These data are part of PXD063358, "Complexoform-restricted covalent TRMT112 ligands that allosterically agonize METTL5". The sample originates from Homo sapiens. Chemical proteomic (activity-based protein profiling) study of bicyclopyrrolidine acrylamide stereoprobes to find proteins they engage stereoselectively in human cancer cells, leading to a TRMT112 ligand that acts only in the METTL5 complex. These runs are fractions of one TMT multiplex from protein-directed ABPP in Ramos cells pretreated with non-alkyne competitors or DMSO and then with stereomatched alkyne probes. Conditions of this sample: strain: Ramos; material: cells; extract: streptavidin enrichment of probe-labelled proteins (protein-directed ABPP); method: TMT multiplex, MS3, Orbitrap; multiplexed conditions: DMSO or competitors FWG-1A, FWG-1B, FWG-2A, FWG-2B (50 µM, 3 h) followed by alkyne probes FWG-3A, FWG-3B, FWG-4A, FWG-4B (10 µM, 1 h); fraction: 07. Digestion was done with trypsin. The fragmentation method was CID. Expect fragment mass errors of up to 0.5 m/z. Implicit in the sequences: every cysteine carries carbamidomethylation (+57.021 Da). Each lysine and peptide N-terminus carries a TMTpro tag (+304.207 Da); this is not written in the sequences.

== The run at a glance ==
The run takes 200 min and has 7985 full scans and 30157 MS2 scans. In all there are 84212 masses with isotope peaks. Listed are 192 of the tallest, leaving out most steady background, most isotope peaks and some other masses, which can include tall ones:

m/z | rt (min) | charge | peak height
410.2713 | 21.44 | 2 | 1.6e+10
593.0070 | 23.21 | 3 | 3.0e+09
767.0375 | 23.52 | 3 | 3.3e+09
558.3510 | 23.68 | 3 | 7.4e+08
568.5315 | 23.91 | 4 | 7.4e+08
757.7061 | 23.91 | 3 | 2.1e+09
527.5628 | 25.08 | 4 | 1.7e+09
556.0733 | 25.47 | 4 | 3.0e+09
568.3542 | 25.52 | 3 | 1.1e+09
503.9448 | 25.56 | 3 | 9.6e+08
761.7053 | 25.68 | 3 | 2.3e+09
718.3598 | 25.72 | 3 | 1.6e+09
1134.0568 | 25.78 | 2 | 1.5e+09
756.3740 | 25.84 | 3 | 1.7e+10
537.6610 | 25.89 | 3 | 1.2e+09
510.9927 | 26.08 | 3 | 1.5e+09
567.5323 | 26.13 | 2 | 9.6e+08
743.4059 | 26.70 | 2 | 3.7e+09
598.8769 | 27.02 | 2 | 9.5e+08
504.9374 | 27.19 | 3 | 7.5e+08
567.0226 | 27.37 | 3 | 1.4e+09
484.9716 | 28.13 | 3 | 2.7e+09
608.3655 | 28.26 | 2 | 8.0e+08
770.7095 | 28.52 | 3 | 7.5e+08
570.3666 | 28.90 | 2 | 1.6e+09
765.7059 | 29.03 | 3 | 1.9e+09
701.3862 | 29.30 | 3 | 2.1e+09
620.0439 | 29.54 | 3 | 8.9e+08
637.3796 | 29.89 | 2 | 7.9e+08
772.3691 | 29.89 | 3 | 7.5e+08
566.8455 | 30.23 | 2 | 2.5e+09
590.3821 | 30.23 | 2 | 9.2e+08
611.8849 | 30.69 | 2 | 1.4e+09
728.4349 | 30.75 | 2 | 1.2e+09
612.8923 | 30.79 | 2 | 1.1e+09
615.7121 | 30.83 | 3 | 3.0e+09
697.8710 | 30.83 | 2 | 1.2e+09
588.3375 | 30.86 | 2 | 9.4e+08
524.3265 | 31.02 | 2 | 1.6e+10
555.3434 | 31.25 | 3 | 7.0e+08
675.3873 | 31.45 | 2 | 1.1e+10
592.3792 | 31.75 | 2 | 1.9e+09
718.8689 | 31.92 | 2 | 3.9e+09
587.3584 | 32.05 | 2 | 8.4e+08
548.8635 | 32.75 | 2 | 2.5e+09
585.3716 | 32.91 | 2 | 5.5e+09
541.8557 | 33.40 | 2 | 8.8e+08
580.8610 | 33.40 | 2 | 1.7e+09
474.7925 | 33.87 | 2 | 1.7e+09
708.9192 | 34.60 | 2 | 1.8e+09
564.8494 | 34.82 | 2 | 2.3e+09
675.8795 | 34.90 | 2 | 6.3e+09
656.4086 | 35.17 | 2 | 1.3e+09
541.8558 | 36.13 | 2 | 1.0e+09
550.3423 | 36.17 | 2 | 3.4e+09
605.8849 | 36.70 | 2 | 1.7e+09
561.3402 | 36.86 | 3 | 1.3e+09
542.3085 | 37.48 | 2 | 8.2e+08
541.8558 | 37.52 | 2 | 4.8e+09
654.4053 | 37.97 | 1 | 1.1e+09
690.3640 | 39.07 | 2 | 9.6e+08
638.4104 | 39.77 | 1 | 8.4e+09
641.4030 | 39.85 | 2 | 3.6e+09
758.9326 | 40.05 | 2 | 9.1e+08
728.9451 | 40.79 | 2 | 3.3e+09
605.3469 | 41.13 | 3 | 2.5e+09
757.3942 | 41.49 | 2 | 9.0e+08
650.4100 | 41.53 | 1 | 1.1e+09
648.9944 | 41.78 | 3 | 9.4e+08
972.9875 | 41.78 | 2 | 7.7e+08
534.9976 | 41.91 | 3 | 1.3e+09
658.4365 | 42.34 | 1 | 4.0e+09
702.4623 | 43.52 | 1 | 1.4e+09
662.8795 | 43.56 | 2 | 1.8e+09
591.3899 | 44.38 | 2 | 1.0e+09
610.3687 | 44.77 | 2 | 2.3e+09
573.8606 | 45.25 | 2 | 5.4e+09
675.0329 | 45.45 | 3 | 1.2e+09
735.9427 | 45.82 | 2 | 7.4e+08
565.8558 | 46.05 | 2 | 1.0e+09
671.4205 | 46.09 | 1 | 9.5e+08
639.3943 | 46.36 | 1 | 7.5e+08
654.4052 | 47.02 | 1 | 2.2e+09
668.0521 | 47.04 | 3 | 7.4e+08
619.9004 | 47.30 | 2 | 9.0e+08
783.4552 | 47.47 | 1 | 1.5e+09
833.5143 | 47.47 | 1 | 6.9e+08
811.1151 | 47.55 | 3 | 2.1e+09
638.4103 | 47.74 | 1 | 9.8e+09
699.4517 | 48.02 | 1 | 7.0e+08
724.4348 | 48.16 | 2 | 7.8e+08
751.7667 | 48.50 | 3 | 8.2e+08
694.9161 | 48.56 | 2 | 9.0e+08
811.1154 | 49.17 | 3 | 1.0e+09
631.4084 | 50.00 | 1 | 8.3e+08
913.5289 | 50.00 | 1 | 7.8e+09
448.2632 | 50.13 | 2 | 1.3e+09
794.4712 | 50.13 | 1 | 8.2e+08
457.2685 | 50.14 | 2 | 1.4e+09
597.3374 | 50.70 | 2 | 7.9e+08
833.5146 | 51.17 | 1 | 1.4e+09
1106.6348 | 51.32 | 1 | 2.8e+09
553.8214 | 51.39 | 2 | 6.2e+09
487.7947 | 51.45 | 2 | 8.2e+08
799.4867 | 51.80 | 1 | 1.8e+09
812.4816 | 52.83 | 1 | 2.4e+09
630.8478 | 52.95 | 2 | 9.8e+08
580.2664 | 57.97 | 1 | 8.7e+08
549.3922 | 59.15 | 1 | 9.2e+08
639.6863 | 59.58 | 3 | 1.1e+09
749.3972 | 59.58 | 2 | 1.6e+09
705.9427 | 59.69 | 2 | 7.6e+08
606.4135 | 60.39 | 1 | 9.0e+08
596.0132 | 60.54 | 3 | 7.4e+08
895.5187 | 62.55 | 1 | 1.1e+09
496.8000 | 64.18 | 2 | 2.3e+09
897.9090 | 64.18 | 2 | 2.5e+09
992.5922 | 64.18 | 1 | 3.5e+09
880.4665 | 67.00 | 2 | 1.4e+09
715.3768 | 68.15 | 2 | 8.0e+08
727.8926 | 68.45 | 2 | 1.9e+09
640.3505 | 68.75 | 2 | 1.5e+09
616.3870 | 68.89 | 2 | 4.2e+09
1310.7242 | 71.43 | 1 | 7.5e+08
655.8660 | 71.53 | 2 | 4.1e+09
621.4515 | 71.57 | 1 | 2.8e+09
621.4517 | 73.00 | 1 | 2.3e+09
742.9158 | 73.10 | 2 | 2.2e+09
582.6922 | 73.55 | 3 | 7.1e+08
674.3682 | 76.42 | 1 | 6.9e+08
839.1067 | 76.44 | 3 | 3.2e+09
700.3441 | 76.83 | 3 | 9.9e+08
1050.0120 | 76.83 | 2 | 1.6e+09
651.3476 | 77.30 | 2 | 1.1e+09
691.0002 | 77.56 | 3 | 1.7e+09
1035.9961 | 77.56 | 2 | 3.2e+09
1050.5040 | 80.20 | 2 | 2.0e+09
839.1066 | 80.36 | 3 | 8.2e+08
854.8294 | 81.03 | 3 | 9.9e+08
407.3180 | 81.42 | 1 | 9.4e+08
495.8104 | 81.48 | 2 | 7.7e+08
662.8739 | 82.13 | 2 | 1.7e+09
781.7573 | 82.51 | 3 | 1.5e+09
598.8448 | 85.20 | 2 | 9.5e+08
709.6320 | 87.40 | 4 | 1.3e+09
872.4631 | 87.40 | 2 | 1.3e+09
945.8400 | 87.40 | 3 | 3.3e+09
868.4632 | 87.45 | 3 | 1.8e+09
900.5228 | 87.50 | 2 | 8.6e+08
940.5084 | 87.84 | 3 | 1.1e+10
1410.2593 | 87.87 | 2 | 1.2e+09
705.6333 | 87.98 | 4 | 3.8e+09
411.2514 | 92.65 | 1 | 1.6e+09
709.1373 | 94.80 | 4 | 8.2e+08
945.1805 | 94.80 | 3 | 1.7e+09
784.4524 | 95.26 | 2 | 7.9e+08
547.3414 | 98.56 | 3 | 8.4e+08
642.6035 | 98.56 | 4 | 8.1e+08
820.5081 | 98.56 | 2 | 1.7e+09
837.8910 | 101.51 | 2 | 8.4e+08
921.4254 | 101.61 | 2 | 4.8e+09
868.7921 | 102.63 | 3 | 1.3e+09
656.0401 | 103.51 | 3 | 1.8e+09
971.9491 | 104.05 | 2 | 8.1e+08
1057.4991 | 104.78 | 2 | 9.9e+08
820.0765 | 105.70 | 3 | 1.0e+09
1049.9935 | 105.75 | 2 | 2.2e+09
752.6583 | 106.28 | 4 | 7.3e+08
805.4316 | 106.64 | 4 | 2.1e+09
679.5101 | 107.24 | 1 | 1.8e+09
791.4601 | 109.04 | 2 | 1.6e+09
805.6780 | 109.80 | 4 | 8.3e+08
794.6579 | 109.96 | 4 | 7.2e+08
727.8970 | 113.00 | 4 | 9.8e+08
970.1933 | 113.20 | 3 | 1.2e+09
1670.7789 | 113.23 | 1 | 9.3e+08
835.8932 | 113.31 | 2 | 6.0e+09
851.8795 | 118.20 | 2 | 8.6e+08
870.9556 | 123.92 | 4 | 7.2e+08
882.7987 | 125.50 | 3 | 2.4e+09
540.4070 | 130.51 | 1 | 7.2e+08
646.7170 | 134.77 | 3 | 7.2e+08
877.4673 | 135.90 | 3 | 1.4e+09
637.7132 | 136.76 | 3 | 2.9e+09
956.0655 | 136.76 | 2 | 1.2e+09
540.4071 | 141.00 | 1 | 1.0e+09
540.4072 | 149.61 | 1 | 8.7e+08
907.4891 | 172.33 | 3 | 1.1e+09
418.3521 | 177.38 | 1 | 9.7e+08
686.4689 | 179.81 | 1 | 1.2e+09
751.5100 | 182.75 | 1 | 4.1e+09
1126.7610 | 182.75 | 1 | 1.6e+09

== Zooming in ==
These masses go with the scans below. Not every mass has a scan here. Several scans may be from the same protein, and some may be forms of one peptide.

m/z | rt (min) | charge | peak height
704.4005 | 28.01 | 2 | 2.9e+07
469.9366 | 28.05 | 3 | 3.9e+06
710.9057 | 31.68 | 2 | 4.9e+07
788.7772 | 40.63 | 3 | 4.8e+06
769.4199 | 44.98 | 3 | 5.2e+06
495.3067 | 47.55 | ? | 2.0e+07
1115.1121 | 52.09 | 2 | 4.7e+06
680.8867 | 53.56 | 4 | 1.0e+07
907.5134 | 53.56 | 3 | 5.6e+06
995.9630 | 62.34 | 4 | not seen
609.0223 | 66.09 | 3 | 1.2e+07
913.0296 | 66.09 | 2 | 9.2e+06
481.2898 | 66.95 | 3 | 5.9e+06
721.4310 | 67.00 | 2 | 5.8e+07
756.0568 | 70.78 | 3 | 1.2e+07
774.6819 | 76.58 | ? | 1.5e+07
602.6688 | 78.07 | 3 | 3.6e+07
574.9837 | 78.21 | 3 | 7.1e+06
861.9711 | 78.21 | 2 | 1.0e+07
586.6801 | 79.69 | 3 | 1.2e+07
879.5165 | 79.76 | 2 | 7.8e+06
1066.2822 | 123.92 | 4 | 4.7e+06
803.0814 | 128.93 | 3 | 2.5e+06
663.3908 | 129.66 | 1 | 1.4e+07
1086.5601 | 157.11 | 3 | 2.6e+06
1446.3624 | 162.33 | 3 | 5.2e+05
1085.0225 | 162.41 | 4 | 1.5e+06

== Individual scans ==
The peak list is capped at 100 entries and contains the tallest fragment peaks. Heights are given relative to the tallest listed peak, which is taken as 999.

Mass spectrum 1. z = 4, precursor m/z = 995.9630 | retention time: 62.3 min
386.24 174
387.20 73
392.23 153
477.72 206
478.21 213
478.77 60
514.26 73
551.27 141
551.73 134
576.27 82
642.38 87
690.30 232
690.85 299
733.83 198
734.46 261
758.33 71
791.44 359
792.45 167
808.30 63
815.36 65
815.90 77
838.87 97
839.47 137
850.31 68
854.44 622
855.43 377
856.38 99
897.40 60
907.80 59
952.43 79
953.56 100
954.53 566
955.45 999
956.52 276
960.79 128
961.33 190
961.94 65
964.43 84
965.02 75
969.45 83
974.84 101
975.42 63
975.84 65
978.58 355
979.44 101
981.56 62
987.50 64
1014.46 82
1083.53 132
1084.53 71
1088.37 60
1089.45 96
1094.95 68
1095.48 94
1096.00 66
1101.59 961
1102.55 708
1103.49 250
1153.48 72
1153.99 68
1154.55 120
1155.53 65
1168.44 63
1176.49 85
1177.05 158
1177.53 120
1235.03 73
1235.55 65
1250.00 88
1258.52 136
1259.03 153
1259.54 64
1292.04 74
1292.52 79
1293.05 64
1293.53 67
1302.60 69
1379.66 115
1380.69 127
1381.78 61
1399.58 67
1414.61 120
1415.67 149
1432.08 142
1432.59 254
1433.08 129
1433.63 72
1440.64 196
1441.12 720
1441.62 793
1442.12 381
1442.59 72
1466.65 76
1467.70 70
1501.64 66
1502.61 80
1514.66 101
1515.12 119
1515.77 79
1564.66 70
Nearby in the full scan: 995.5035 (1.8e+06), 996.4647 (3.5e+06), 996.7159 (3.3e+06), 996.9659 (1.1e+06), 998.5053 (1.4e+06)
Fragment assignments:
mz,ion
386.24,y3
392.23,b1
514.26,y4
576.27,b3
642.38,y5
733.83,y13^2+
791.44,b5
792.45,b5 isotope
815.36,y14^2+
854.44,y7
855.43,y7 isotope
954.53,b6
955.45,y8
956.52,y8 isotope
961.33,y16^2+
1083.53,y9
1089.45,y18^2+
1094.95,b16^2+
1101.59,b7
1102.55,b7 isotope
1154.55,y10
1155.53,y10 isotope
1177.05,b17^2+
1379.66,y12
1399.58,b10
1441.12,y24^2+
1466.65,y13
1467.70,y13 isotope
1514.66,y25^2+
Best hit: SPSSQYFPSNNYQQQQYYSPQAQTPDQQPNR - 99%

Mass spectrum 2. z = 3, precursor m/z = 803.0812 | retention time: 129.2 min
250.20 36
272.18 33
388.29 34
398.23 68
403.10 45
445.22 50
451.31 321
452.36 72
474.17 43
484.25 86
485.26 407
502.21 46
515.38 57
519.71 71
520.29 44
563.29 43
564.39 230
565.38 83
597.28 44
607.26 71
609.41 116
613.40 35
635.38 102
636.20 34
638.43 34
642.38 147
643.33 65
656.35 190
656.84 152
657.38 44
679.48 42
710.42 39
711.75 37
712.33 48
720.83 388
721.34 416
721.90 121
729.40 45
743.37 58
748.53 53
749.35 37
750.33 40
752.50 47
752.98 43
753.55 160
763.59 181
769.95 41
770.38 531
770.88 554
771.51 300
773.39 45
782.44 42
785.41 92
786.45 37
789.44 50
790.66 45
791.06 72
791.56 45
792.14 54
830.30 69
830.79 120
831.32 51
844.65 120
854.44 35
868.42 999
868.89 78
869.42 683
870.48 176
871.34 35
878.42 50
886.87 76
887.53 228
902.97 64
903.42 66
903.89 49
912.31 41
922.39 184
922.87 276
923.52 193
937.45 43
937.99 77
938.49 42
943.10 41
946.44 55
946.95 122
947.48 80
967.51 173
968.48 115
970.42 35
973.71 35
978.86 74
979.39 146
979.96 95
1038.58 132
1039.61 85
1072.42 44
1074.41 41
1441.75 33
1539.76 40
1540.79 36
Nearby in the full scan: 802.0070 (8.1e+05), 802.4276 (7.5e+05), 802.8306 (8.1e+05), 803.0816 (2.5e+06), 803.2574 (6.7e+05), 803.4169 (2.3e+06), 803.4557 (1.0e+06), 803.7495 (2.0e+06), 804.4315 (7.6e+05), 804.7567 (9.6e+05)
Fragment assignments:
mz,ion
272.18,y2
484.25,y8^2+ or b5^2+
642.38,y5
643.33,y5 isotope
656.35,b9^2+
720.83,y13^2+ or b10^2+
770.88,b11^2+
854.44,b4
868.42,y7
967.51,y8 or b5
970.42,y17^2+
1038.58,b6
1039.61,b6 isotope
1539.76,b11
1540.79,b11 isotope
Best hit: YLCLLASDAEVPEPCLPR - 99%

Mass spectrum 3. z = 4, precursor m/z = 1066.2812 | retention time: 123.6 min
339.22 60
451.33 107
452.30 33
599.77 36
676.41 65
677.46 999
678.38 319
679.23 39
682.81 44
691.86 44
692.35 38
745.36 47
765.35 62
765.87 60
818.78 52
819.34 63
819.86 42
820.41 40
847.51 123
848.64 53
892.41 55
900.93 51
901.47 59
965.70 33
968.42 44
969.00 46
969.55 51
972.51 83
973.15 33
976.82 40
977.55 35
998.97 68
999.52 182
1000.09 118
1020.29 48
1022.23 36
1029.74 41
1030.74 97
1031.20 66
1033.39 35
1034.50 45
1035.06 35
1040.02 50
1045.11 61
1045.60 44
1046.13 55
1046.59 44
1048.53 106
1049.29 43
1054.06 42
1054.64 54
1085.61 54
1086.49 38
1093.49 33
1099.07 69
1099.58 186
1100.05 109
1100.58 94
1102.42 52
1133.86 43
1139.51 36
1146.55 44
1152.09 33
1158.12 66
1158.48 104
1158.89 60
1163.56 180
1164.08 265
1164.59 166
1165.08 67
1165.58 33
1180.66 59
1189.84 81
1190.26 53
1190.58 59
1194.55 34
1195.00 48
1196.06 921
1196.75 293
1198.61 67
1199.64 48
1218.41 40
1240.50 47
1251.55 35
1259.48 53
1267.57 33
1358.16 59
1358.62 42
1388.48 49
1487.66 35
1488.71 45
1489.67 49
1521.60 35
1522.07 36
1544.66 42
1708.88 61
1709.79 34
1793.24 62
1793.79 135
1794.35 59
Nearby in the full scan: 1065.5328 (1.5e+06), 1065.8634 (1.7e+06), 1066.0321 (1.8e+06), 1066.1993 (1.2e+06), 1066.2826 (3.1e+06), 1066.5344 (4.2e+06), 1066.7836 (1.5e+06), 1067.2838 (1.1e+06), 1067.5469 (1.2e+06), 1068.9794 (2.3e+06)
Fragment assignments:
mz,ion
451.33,y1
452.30,y1 isotope
677.46,y3
678.38,y3 isotope
847.51,y5
848.64,y5 isotope
900.93,b13^2+
972.51,b6
999.52,b15^2+
1085.61,b7
1086.49,b7 isotope
1099.58,b17^2+
1164.08,b18^2+
1180.66,b8-H2O
1198.61,b8
1199.64,b8 isotope
Best hit: CSEGSFLLTTFPRPVTVEPM[Oxidation]DQLDDEEGLPEK at M+1 - 45%; else CSEGSFLLTTFPRPVTVEPM[Oxidation]DQ[Deamidated]LDDEEGLPEK - 35%

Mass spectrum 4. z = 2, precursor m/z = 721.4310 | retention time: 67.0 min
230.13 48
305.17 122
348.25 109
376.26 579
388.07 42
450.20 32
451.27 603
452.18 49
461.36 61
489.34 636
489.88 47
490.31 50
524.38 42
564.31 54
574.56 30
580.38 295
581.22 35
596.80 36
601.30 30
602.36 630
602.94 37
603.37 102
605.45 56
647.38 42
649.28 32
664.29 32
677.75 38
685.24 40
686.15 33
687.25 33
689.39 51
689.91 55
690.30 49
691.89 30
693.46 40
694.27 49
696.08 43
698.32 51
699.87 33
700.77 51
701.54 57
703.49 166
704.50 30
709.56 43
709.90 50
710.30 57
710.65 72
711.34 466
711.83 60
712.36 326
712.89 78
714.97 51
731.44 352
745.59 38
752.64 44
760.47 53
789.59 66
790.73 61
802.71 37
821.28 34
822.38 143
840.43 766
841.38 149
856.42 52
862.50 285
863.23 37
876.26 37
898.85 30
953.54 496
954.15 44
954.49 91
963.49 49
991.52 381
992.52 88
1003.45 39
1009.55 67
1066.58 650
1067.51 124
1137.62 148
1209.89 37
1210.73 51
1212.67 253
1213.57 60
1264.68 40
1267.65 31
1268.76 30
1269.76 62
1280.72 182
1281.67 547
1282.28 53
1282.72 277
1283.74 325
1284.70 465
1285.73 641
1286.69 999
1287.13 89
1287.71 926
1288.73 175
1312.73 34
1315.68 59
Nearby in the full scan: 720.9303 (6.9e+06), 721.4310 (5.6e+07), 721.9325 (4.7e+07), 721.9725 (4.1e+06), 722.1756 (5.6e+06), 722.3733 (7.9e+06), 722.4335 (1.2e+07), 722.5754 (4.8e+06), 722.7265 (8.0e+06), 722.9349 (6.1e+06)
Fragment assignments:
mz,ion
348.25,a1
376.26,b1
451.27,y1
452.18,y1 isotope
461.36,a2
489.34,b2
580.38,y2
581.22,y2 isotope
602.36,b3
693.46,y3-H2O
703.49,a4
711.34,y3
731.44,b4
822.38,y4-H2O
840.43,y4
841.38,y4 isotope
862.50,b5
953.54,y5
963.49,a6
991.52,b6
992.52,b6 isotope
1066.58,y6
1067.51,y6 isotope
Best hit: ALIEMEK - 99%

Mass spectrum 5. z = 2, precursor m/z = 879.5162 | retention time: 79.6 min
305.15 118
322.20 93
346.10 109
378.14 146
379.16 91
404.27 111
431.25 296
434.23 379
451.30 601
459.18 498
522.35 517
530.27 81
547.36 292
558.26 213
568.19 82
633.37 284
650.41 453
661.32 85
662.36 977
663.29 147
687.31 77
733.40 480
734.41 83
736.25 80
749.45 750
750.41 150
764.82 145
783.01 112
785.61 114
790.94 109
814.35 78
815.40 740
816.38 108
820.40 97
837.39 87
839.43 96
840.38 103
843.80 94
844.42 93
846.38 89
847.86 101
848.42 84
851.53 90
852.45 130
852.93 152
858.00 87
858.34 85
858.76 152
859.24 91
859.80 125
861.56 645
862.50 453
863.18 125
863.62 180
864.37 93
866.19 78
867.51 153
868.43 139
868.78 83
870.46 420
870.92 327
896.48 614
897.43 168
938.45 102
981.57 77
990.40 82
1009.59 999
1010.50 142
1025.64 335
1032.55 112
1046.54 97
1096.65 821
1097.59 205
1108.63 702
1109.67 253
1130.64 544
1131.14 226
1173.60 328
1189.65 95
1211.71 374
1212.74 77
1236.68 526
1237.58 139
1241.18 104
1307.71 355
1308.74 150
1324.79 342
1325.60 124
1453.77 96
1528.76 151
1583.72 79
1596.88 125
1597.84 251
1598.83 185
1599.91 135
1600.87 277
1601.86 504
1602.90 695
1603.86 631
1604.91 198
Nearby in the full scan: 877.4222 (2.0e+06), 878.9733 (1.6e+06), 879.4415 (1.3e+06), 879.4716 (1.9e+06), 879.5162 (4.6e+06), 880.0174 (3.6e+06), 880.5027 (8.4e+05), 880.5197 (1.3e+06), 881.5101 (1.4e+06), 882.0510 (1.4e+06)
Fragment assignments:
mz,ion
434.23,b1
451.30,y1
522.35,y2
547.36,b2
633.37,y3-NH3
650.41,y3
662.36,b3
663.29,b3 isotope
733.40,b4
734.41,b4 isotope
749.45,y4
750.41,y4 isotope
870.46,precursor-H2O^2+
896.48,b5
897.43,b5 isotope
981.57,a6
1009.59,b6
1010.50,b6 isotope
1025.64,y6
1096.65,y7
1097.59,y7 isotope
1108.63,b7
1109.67,b7 isotope
1211.71,y8
1212.74,y8 isotope
1236.68,b8
1237.58,b8 isotope
1307.71,b9
1308.74,b9 isotope
1324.79,y9
1325.60,y9 isotope
Best hit: EIDAYIVQAK - 99%

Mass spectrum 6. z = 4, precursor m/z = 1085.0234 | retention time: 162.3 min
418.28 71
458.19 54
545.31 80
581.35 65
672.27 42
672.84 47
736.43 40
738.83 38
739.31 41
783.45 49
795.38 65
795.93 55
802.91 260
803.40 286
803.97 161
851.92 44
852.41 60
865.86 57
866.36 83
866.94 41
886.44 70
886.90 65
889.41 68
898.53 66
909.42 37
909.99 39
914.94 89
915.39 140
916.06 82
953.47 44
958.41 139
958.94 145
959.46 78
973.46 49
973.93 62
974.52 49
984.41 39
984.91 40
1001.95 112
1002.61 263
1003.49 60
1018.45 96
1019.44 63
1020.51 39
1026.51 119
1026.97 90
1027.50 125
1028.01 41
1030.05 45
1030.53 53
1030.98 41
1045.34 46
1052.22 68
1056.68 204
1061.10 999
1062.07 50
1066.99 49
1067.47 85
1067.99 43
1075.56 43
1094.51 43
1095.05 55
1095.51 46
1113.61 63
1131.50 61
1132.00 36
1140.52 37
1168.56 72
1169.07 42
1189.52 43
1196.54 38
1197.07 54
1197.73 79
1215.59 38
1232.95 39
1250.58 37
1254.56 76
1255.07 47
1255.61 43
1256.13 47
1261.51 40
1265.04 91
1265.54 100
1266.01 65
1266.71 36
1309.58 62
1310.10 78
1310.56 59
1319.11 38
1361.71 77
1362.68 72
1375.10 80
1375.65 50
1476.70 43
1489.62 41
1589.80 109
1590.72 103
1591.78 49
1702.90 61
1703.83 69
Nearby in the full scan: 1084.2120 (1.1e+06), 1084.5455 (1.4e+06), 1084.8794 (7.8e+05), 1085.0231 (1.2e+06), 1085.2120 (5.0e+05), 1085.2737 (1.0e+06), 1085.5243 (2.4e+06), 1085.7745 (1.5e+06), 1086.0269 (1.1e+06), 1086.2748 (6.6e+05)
Fragment assignments:
mz,ion
418.28,b1
458.19,y3
545.31,y4
581.35,b2
783.45,b4
803.40,y11^2+
889.41,y7
898.53,b5
909.42,y14-H3PO4^2+
915.39,y13^2+
958.94,y14^2+
1001.95,y15^2+
1018.45,y8
1019.44,y8 isotope
1026.51,b6
1026.97,y16-H3PO4^2+
1094.51,b16^2+
1095.51,b7-H2O
1113.61,b7
1255.07,b19^2+
1361.71,b9
1362.68,b9 isotope
1476.70,b10
1589.80,b11
1590.72,b11 isotope
1702.90,b12
1703.83,b12 isotope
Best hit: LYTTDQSTFDILQDLEFSSGS[Phospho]PGKETNESPWR - 95%

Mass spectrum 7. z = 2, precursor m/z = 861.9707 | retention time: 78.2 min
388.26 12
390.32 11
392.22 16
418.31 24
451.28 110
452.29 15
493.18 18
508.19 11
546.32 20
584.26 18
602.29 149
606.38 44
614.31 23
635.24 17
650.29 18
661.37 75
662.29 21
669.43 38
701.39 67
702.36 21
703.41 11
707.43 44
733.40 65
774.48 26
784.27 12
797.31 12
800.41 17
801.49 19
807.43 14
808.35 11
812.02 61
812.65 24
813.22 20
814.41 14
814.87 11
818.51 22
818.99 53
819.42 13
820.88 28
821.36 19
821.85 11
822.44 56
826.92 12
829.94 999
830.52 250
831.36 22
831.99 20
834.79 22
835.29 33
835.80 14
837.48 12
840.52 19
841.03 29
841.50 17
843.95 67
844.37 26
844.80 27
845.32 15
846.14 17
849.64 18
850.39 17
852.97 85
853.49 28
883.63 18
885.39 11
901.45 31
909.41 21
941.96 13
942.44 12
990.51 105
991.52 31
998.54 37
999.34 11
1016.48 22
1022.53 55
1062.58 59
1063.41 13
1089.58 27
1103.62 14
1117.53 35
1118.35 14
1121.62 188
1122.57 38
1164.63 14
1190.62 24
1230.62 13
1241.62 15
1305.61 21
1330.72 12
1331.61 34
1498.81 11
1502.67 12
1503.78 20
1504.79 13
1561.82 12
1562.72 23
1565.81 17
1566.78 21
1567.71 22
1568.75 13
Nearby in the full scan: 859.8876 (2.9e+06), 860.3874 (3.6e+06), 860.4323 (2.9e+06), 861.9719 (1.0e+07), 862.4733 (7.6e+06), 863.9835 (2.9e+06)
Fragment assignments:
mz,ion
418.31,b1
661.37,b3
662.29,b3 isotope
733.40,y6
774.48,b4
830.52,y7-H2O
852.97,precursor-H2O^2+
990.51,b6
991.52,b6 isotope
1062.58,y9
1063.41,y9 isotope
1089.58,b7
1305.61,y11
Best hit: LQDLTDVQIM[Oxidation]AR - 98%

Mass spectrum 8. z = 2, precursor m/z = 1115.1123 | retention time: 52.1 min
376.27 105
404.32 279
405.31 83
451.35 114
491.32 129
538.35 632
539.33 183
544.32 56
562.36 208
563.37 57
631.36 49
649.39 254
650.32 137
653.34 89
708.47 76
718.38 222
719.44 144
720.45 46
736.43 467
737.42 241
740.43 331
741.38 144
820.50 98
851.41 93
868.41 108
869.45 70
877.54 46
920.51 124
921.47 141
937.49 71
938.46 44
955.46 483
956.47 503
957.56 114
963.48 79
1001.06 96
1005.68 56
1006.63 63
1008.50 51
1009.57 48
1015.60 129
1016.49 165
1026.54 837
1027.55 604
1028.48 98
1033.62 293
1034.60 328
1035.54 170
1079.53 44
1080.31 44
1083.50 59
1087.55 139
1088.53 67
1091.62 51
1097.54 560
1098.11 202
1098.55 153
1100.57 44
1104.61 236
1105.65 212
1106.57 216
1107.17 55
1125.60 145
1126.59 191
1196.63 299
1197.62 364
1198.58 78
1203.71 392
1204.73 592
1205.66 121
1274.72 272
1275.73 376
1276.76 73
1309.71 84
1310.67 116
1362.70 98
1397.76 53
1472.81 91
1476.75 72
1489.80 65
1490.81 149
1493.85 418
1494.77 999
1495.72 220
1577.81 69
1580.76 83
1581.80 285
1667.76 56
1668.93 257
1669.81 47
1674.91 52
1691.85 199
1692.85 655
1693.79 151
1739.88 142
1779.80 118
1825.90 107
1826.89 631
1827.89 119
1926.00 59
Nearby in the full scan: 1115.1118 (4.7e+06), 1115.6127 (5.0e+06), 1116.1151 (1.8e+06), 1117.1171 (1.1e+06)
Fragment assignments:
mz,ion
376.27,a1
404.32,b1
405.31,b1 isotope
451.35,y1
491.32,b2
538.35,y2
539.33,y2 isotope
544.32,b3-H2O
562.36,b3
631.36,b4-H2O
649.39,b4
650.32,b4 isotope
653.34,y3
708.47,a5
718.38,b5-H2O
736.43,b5
737.42,b5 isotope
740.43,y4
741.38,y4 isotope
851.41,y5-NH3
868.41,y5
869.45,y5 isotope
920.51,b7
937.49,y6-H2O
955.46,y6
1005.68,a8
1008.50,y7-H2O
1015.60,b8-H2O
1026.54,y7
1027.55,y7 isotope
1033.62,b8
1104.61,b9
1125.60,y8
1196.63,y9
1203.71,b10
1274.72,b11
1309.71,y10
1472.81,b13-NH3
1476.75,y12-NH3
1489.80,b13
1493.85,y12
1580.76,y13
1667.76,y14
1674.91,b15-NH3
1691.85,b15
1825.90,y16
Best hit: VSASSPSLAVASQSDSK - 99%

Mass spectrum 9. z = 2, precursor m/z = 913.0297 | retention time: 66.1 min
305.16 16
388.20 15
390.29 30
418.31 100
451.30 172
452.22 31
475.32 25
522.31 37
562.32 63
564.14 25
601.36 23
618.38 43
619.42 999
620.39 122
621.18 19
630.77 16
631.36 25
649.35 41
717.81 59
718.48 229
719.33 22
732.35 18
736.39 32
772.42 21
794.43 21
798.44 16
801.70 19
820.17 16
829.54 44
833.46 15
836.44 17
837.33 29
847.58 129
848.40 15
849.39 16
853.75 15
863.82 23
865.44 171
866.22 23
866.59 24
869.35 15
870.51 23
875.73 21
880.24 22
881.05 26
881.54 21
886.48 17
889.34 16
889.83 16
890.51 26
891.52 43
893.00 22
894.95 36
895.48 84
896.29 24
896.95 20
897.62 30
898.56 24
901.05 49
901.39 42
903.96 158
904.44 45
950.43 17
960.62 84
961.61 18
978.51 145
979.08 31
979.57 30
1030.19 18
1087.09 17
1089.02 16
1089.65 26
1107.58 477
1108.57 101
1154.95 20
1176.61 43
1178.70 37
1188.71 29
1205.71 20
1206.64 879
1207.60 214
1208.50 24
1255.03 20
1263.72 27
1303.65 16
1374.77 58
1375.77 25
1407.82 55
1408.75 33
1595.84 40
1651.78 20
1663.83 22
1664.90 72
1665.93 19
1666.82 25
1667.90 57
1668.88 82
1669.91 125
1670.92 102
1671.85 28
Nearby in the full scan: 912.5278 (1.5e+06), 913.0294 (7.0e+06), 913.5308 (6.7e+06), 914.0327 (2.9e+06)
Fragment assignments:
mz,ion
390.29,a1
418.31,b1
451.30,y1
452.22,y1 isotope
475.32,b2
522.31,y2
562.32,b3
601.36,y3-H2O
619.42,y3
620.39,y3 isotope
631.36,b4-H2O
649.35,b4
718.48,y4
719.33,y4 isotope
736.39,b5
829.54,y5-H2O
847.58,y5
848.40,y5 isotope
865.44,b6
903.96,precursor-H2O^2+
960.62,y6
961.61,y6 isotope
978.51,b7
1107.58,b8
1108.57,b8 isotope
1176.61,y8
1178.70,a9
1188.71,b9-H2O
1206.64,b9
1207.60,b9 isotope
1263.72,y9
1374.77,b11
1375.77,b11 isotope
1407.82,y11
1408.75,y11 isotope
Best hit: LGSSSEIEVPAK - 99%

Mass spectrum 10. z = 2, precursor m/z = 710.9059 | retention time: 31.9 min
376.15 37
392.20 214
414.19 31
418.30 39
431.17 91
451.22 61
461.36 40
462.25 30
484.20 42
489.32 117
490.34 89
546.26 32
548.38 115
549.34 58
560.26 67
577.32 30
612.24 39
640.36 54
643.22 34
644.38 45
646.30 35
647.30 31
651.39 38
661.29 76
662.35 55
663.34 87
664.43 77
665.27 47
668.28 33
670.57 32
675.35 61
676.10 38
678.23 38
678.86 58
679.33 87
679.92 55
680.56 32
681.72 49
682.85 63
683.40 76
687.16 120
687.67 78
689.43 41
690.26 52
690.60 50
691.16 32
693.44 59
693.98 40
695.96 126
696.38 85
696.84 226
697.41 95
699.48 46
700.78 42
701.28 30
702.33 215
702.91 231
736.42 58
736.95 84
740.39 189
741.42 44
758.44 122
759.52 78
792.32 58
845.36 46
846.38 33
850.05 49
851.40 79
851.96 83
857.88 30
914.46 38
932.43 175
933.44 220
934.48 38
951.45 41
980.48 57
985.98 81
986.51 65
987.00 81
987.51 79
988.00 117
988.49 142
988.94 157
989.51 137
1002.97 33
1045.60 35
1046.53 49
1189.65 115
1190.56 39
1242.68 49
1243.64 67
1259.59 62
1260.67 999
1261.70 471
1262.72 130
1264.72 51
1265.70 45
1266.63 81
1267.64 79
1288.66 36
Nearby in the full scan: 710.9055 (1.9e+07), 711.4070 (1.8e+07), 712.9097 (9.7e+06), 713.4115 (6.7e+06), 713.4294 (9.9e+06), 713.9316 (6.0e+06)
Fragment assignments: none
Best hit: not identified

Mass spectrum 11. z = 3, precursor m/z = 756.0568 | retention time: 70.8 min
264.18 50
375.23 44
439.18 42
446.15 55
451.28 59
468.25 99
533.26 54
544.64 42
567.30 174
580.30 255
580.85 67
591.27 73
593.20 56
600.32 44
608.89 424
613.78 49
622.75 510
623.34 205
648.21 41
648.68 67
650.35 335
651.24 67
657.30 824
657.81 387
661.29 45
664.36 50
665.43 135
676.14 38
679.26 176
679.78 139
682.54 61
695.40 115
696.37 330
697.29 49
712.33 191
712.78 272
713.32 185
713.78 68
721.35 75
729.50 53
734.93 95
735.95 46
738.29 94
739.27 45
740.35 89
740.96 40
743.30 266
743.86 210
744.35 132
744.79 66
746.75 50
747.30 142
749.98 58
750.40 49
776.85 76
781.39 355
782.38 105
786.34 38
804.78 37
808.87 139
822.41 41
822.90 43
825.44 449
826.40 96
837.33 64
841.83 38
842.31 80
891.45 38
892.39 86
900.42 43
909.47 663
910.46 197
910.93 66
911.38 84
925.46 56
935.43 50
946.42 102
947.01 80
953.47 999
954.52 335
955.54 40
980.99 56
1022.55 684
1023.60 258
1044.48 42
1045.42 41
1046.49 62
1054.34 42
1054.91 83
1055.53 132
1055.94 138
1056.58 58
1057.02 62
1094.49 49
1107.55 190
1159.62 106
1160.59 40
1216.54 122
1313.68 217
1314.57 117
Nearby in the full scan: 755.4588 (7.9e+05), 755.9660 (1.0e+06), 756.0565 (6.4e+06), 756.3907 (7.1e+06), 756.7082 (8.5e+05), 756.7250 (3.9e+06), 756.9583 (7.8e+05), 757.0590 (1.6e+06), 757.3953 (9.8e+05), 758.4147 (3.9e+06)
Fragment assignments:
mz,ion
375.23,y3
468.25,b1
567.30,b2
580.30,y10^2+
608.89,y11^2+
622.75,b8^2+
650.35,y6
651.24,y6 isotope
657.30,y12^2+
679.26,b9^2+
696.37,b3
697.29,b3 isotope
712.33,y13-H2O^2+
721.35,y13^2+
743.30,b10^2+
781.39,y7
782.38,y7 isotope
808.87,b11^2+
825.44,b4
826.40,b4 isotope
892.39,y8-NH3
909.47,y8
910.46,y8 isotope
910.93,b13^2+
925.46,a5
935.43,b5-H2O
946.42,b14^2+
953.47,b5
954.52,b5 isotope
1022.55,y9
1023.60,y9 isotope
1046.49,b16^2+
1107.55,b7
1159.62,y10
1160.59,y10 isotope
1216.54,y11
1313.68,y12
1314.57,y12 isotope
Best hit: YVEEQPGHLQMGFASIR - 99%

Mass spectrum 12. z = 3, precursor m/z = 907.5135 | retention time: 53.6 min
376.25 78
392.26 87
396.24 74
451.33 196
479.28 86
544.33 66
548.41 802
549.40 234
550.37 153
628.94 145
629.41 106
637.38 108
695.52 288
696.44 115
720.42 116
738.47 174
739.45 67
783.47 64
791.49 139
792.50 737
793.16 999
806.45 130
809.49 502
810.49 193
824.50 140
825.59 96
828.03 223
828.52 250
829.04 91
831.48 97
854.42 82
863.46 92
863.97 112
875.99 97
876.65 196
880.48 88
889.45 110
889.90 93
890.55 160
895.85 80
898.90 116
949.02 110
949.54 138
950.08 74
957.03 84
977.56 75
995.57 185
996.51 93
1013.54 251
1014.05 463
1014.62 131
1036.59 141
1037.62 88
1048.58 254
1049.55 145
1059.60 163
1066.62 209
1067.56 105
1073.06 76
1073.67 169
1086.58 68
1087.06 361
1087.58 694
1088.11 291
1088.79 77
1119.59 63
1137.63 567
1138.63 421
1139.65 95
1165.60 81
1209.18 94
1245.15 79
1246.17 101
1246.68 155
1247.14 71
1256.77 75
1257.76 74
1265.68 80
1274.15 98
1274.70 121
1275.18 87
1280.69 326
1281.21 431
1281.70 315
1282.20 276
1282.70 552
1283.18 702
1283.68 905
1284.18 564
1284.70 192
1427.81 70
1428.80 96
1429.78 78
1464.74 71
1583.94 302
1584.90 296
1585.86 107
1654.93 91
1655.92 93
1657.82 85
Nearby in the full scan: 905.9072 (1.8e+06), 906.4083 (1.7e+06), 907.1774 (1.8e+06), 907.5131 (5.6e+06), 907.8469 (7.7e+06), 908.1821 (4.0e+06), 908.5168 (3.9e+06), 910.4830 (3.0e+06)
Fragment assignments:
mz,ion
392.26,b1
451.33,y1
479.28,b2
548.41,y2
549.40,y2 isotope
628.94,y5^2+
637.38,b4
695.52,y3
696.44,y3 isotope
720.42,b5-H2O
738.47,b5
739.45,b5 isotope
791.49,b6-H2O
792.50,y8^2+
806.45,y4-H2O
809.49,b6
810.49,b6 isotope
824.50,y4
825.59,y4 isotope
828.03,y9^2+
863.46,y10^2+
880.48,a7
890.55,b7-H2O
949.02,b14^2+
977.56,b8-H2O
995.57,b8
996.51,b8 isotope
1014.05,b15^2+
1048.58,b9-H2O
1049.55,b9-H2O isotope
1066.62,b9
1067.56,b9 isotope
1087.58,b16^2+
1119.59,b10-H2O
1137.63,b10
1138.63,b10 isotope
1256.77,y5
1257.76,y5 isotope
1464.74,b13
1583.94,y8
1584.90,y8 isotope
1654.93,y9
1655.92,y9 isotope
Best hit: SSASTAVSAAPTEKEFPK - 99%

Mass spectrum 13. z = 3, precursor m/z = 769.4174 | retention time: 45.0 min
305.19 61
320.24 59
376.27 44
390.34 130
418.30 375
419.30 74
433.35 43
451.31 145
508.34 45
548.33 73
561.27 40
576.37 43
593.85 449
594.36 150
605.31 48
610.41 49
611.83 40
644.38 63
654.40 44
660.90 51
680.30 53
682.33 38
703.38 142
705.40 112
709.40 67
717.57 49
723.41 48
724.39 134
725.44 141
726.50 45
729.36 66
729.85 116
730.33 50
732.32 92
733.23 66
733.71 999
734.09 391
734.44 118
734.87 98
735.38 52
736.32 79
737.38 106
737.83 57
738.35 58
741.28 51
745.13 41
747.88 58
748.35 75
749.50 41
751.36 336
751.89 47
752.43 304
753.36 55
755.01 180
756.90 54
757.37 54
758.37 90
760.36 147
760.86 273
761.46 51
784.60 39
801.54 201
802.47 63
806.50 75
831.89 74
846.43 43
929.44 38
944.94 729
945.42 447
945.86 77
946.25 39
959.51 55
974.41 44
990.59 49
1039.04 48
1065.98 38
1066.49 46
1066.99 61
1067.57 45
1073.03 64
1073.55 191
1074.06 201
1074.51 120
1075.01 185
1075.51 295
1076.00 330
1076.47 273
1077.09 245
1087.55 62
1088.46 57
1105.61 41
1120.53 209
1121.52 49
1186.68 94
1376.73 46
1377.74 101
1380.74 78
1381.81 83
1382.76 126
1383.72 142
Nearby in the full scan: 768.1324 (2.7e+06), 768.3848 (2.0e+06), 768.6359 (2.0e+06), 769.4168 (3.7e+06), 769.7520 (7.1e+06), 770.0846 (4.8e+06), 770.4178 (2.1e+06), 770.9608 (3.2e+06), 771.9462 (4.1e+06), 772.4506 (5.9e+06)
Fragment assignments:
mz,ion
390.34,a1
418.30,b1
419.30,b1 isotope
433.35,y1-H2O
451.31,y1
593.85,y8^2+
644.38,b3
723.41,y11^2+
751.89,y12^2+
801.54,y4
802.47,y4 isotope
831.89,y13^2+
929.44,y5
944.94,y15^2+
1120.53,b8
1121.52,b8 isotope
1186.68,y8
1377.74,b11
Best hit: LPECGSGDGSLQPPRK - 99%

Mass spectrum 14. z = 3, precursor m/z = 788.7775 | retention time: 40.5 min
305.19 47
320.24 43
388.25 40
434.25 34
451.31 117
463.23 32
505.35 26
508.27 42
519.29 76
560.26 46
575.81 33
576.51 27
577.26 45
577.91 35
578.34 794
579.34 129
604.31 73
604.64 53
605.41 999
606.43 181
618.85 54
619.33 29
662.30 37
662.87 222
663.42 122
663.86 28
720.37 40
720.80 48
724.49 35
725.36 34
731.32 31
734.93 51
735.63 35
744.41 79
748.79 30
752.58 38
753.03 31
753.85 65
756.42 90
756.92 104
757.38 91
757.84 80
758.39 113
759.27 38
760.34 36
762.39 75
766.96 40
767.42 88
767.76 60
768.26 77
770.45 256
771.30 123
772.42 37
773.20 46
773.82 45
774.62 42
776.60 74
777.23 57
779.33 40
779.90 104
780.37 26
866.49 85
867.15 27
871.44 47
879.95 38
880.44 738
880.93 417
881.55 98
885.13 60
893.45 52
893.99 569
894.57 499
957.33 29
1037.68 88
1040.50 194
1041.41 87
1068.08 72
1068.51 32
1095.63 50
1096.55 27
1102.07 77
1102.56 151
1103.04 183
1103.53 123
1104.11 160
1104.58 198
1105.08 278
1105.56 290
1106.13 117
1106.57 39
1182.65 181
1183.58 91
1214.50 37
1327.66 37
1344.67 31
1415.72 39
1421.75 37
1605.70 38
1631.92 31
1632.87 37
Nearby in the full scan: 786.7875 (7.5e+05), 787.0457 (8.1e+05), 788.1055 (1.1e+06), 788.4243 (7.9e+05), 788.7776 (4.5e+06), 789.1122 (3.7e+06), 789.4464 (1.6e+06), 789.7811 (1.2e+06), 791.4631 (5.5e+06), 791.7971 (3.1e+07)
Fragment assignments:
mz,ion
451.31,y1
463.23,b2
508.27,y2
578.34,b3
579.34,b3 isotope
605.41,y3
606.43,y3 isotope
662.87,y7^2+
744.41,b5-H2O
762.39,b5
880.44,b11^2+
893.99,y11^2+
1037.68,y4
1040.50,b7
1041.41,b7 isotope
1214.50,b9
1327.66,b10
Best hit: GTDPSYDSSLKPGK - 99%

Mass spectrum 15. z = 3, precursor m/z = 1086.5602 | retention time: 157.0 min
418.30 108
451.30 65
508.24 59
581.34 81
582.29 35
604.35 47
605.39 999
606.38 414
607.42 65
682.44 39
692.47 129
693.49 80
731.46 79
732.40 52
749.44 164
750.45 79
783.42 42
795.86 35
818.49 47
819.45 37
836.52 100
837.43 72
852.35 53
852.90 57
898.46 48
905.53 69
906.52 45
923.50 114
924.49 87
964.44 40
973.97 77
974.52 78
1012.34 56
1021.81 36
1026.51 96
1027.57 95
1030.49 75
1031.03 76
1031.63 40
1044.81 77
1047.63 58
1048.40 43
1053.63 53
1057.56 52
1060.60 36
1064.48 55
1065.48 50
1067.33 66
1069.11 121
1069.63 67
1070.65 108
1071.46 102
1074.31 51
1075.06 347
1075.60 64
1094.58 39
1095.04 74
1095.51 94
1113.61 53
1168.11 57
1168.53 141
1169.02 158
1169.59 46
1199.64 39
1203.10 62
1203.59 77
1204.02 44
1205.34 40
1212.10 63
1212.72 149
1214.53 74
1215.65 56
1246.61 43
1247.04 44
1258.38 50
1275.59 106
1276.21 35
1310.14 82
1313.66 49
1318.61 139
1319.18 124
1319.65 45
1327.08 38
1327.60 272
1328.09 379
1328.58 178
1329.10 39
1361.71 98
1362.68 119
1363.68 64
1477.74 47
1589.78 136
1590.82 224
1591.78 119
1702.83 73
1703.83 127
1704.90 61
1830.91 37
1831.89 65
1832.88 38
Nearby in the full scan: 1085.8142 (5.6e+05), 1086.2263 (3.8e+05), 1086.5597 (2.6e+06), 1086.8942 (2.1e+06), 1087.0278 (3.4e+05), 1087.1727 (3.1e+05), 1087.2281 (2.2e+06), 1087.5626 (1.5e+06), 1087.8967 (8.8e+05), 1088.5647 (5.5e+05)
Compared with scan 6, the neutral mass is about 1079.41 Da lighter. Shared peaks include scan 6's b4, b5, b6, b7, b9, b11, b12 and b16^2+.
Fragment assignments:
mz,ion
418.30,b1
451.30,y1
581.34,b2
582.29,b2 isotope
605.39,y3
606.38,y3 isotope
682.44,b3
692.47,y4
731.46,y5-H2O
749.44,y5
750.45,y5 isotope
783.42,b4
818.49,y6-H2O
836.52,y6
898.46,b5
905.53,y7-H2O
923.50,y7
1026.51,b6
1070.65,y8
1094.58,b16^2+
1095.51,b7-H2O
1113.61,b7
1168.53,b17^2+
1199.64,y9
1214.53,b8
1215.65,b8 isotope
1318.61,b21-H2O^2+ or b21-NH3^2+
1327.60,b21^2+
1361.71,b9
1589.78,b11
1702.83,b12
1830.91,b13
Best hit: LYTTDQSTFDILQDLEFSSGSPGK - 99%

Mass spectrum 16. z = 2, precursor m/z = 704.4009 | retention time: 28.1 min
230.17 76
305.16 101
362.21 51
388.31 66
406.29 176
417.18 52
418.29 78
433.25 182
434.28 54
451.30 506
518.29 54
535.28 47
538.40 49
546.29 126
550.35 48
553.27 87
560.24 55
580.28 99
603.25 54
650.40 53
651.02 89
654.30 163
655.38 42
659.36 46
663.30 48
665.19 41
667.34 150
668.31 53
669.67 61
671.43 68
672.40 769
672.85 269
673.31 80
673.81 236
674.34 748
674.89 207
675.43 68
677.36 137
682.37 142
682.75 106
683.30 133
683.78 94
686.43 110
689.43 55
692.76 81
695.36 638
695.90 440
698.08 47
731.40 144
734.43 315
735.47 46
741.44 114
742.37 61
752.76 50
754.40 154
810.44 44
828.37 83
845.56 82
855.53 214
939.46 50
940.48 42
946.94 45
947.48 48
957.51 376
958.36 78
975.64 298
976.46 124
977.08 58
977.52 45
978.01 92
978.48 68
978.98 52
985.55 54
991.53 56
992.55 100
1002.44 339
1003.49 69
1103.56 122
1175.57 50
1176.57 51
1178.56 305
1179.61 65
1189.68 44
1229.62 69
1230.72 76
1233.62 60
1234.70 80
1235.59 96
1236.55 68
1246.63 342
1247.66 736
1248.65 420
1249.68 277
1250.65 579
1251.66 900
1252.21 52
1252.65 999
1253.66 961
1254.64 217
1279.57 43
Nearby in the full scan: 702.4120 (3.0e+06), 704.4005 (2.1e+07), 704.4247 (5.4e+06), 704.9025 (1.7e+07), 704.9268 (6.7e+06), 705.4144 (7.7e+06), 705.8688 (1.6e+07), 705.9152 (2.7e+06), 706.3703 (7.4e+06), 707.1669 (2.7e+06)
Fragment assignments:
mz,ion
406.29,b1
433.25,y1-H2O
451.30,y1
535.28,b2-H2O
553.27,b2
580.28,y2
650.40,y3-NH3
654.30,b3
655.38,b3 isotope
667.34,y3
668.31,y3 isotope
695.36,precursor-H2O^2+
741.44,b4
742.37,b4 isotope
754.40,y4
810.44,b5-H2O
828.37,b5
855.53,y5
939.46,b6-H2O
957.51,b6
958.36,b6 isotope
985.55,y6-NH3
1002.44,y6
1003.49,y6 isotope
Best hit: TFTSSEK - 99%

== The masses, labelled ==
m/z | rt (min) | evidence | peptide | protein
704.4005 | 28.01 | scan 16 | TFTSSEK | SLAIN1
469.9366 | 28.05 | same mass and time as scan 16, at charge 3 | TFTSSEK | SLAIN1
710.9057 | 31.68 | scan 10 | unknown | -
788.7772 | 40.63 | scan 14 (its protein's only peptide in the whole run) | GTDPSYDSSLKPGK | RC3H1 (rests on one peptide)
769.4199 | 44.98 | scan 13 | LPECGSGDGSLQPPRK | POLRMT
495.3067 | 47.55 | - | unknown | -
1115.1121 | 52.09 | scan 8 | VSASSPSLAVASQSDSK | NR3C1
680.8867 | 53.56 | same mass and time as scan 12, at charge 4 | SSASTAVSAAPTEKEFPK | NR3C1
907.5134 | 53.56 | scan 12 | SSASTAVSAAPTEKEFPK | NR3C1
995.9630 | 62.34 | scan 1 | SPSSQYFPSNNYQQQQYYSPQAQTPDQQPNR | SLAIN1
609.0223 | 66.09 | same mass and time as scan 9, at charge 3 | LGSSSEIEVPAK | APOOL
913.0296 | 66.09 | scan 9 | LGSSSEIEVPAK | APOOL
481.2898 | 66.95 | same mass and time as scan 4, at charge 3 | ALIEMEK | NONO
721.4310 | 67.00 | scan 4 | ALIEMEK | NONO
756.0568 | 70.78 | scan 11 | YVEEQPGHLQMGFASIR | APOOL
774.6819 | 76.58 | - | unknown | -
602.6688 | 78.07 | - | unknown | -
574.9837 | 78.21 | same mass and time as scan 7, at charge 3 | LQDLTDVQIM[Oxidation]AR | SLAIN1
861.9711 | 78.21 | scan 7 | LQDLTDVQIM[Oxidation]AR | SLAIN1
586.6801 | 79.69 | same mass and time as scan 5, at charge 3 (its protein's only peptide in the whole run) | EIDAYIVQAK | REEP4 (rests on one peptide)
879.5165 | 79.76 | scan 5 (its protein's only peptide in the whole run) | EIDAYIVQAK | REEP4 (rests on one peptide)
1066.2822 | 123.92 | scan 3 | CSEGSFLLTTFPRPVTVEPM[Oxidation]DQLDDEEGLPEK at M+1 (only a guess) | NONO, if the peptide is right
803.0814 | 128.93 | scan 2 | YLCLLASDAEVPEPCLPR | POLRMT
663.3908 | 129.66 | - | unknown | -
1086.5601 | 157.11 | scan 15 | LYTTDQSTFDILQDLEFSSGSPGK | NR3C1
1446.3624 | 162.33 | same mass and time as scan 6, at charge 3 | LYTTDQSTFDILQDLEFSSGS[Phospho]PGKETNESPWR | NR3C1
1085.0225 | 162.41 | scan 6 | LYTTDQSTFDILQDLEFSSGS[Phospho]PGKETNESPWR | NR3C1

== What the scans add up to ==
- Scans 1, 7 and 16: 3 peptides of SLAIN motif-containing protein 1 (SLAIN1, Q8ND83). These scans cover residues 195-201, 268-279 and 364-394 of its 568 residues.
- Scans 2 and 13: 2 peptides of DNA-directed RNA polymerase, mitochondrial (POLRMT, O00411). These scans cover residues 91-106 and 533-550 of its 1230 residues.
- Scans 6, 8, 12 and 15: 4 peptides of Glucocorticoid receptor (NR3C1, P04150). These scans cover residues 41-57, 141-158 and 183-214 of its 777 residues.
- Scans 9 and 11: 2 peptides of MICOS complex subunit MIC27 (APOOL, Q6UXV4). These scans cover residues 53-69 and 201-212 of its 268 residues.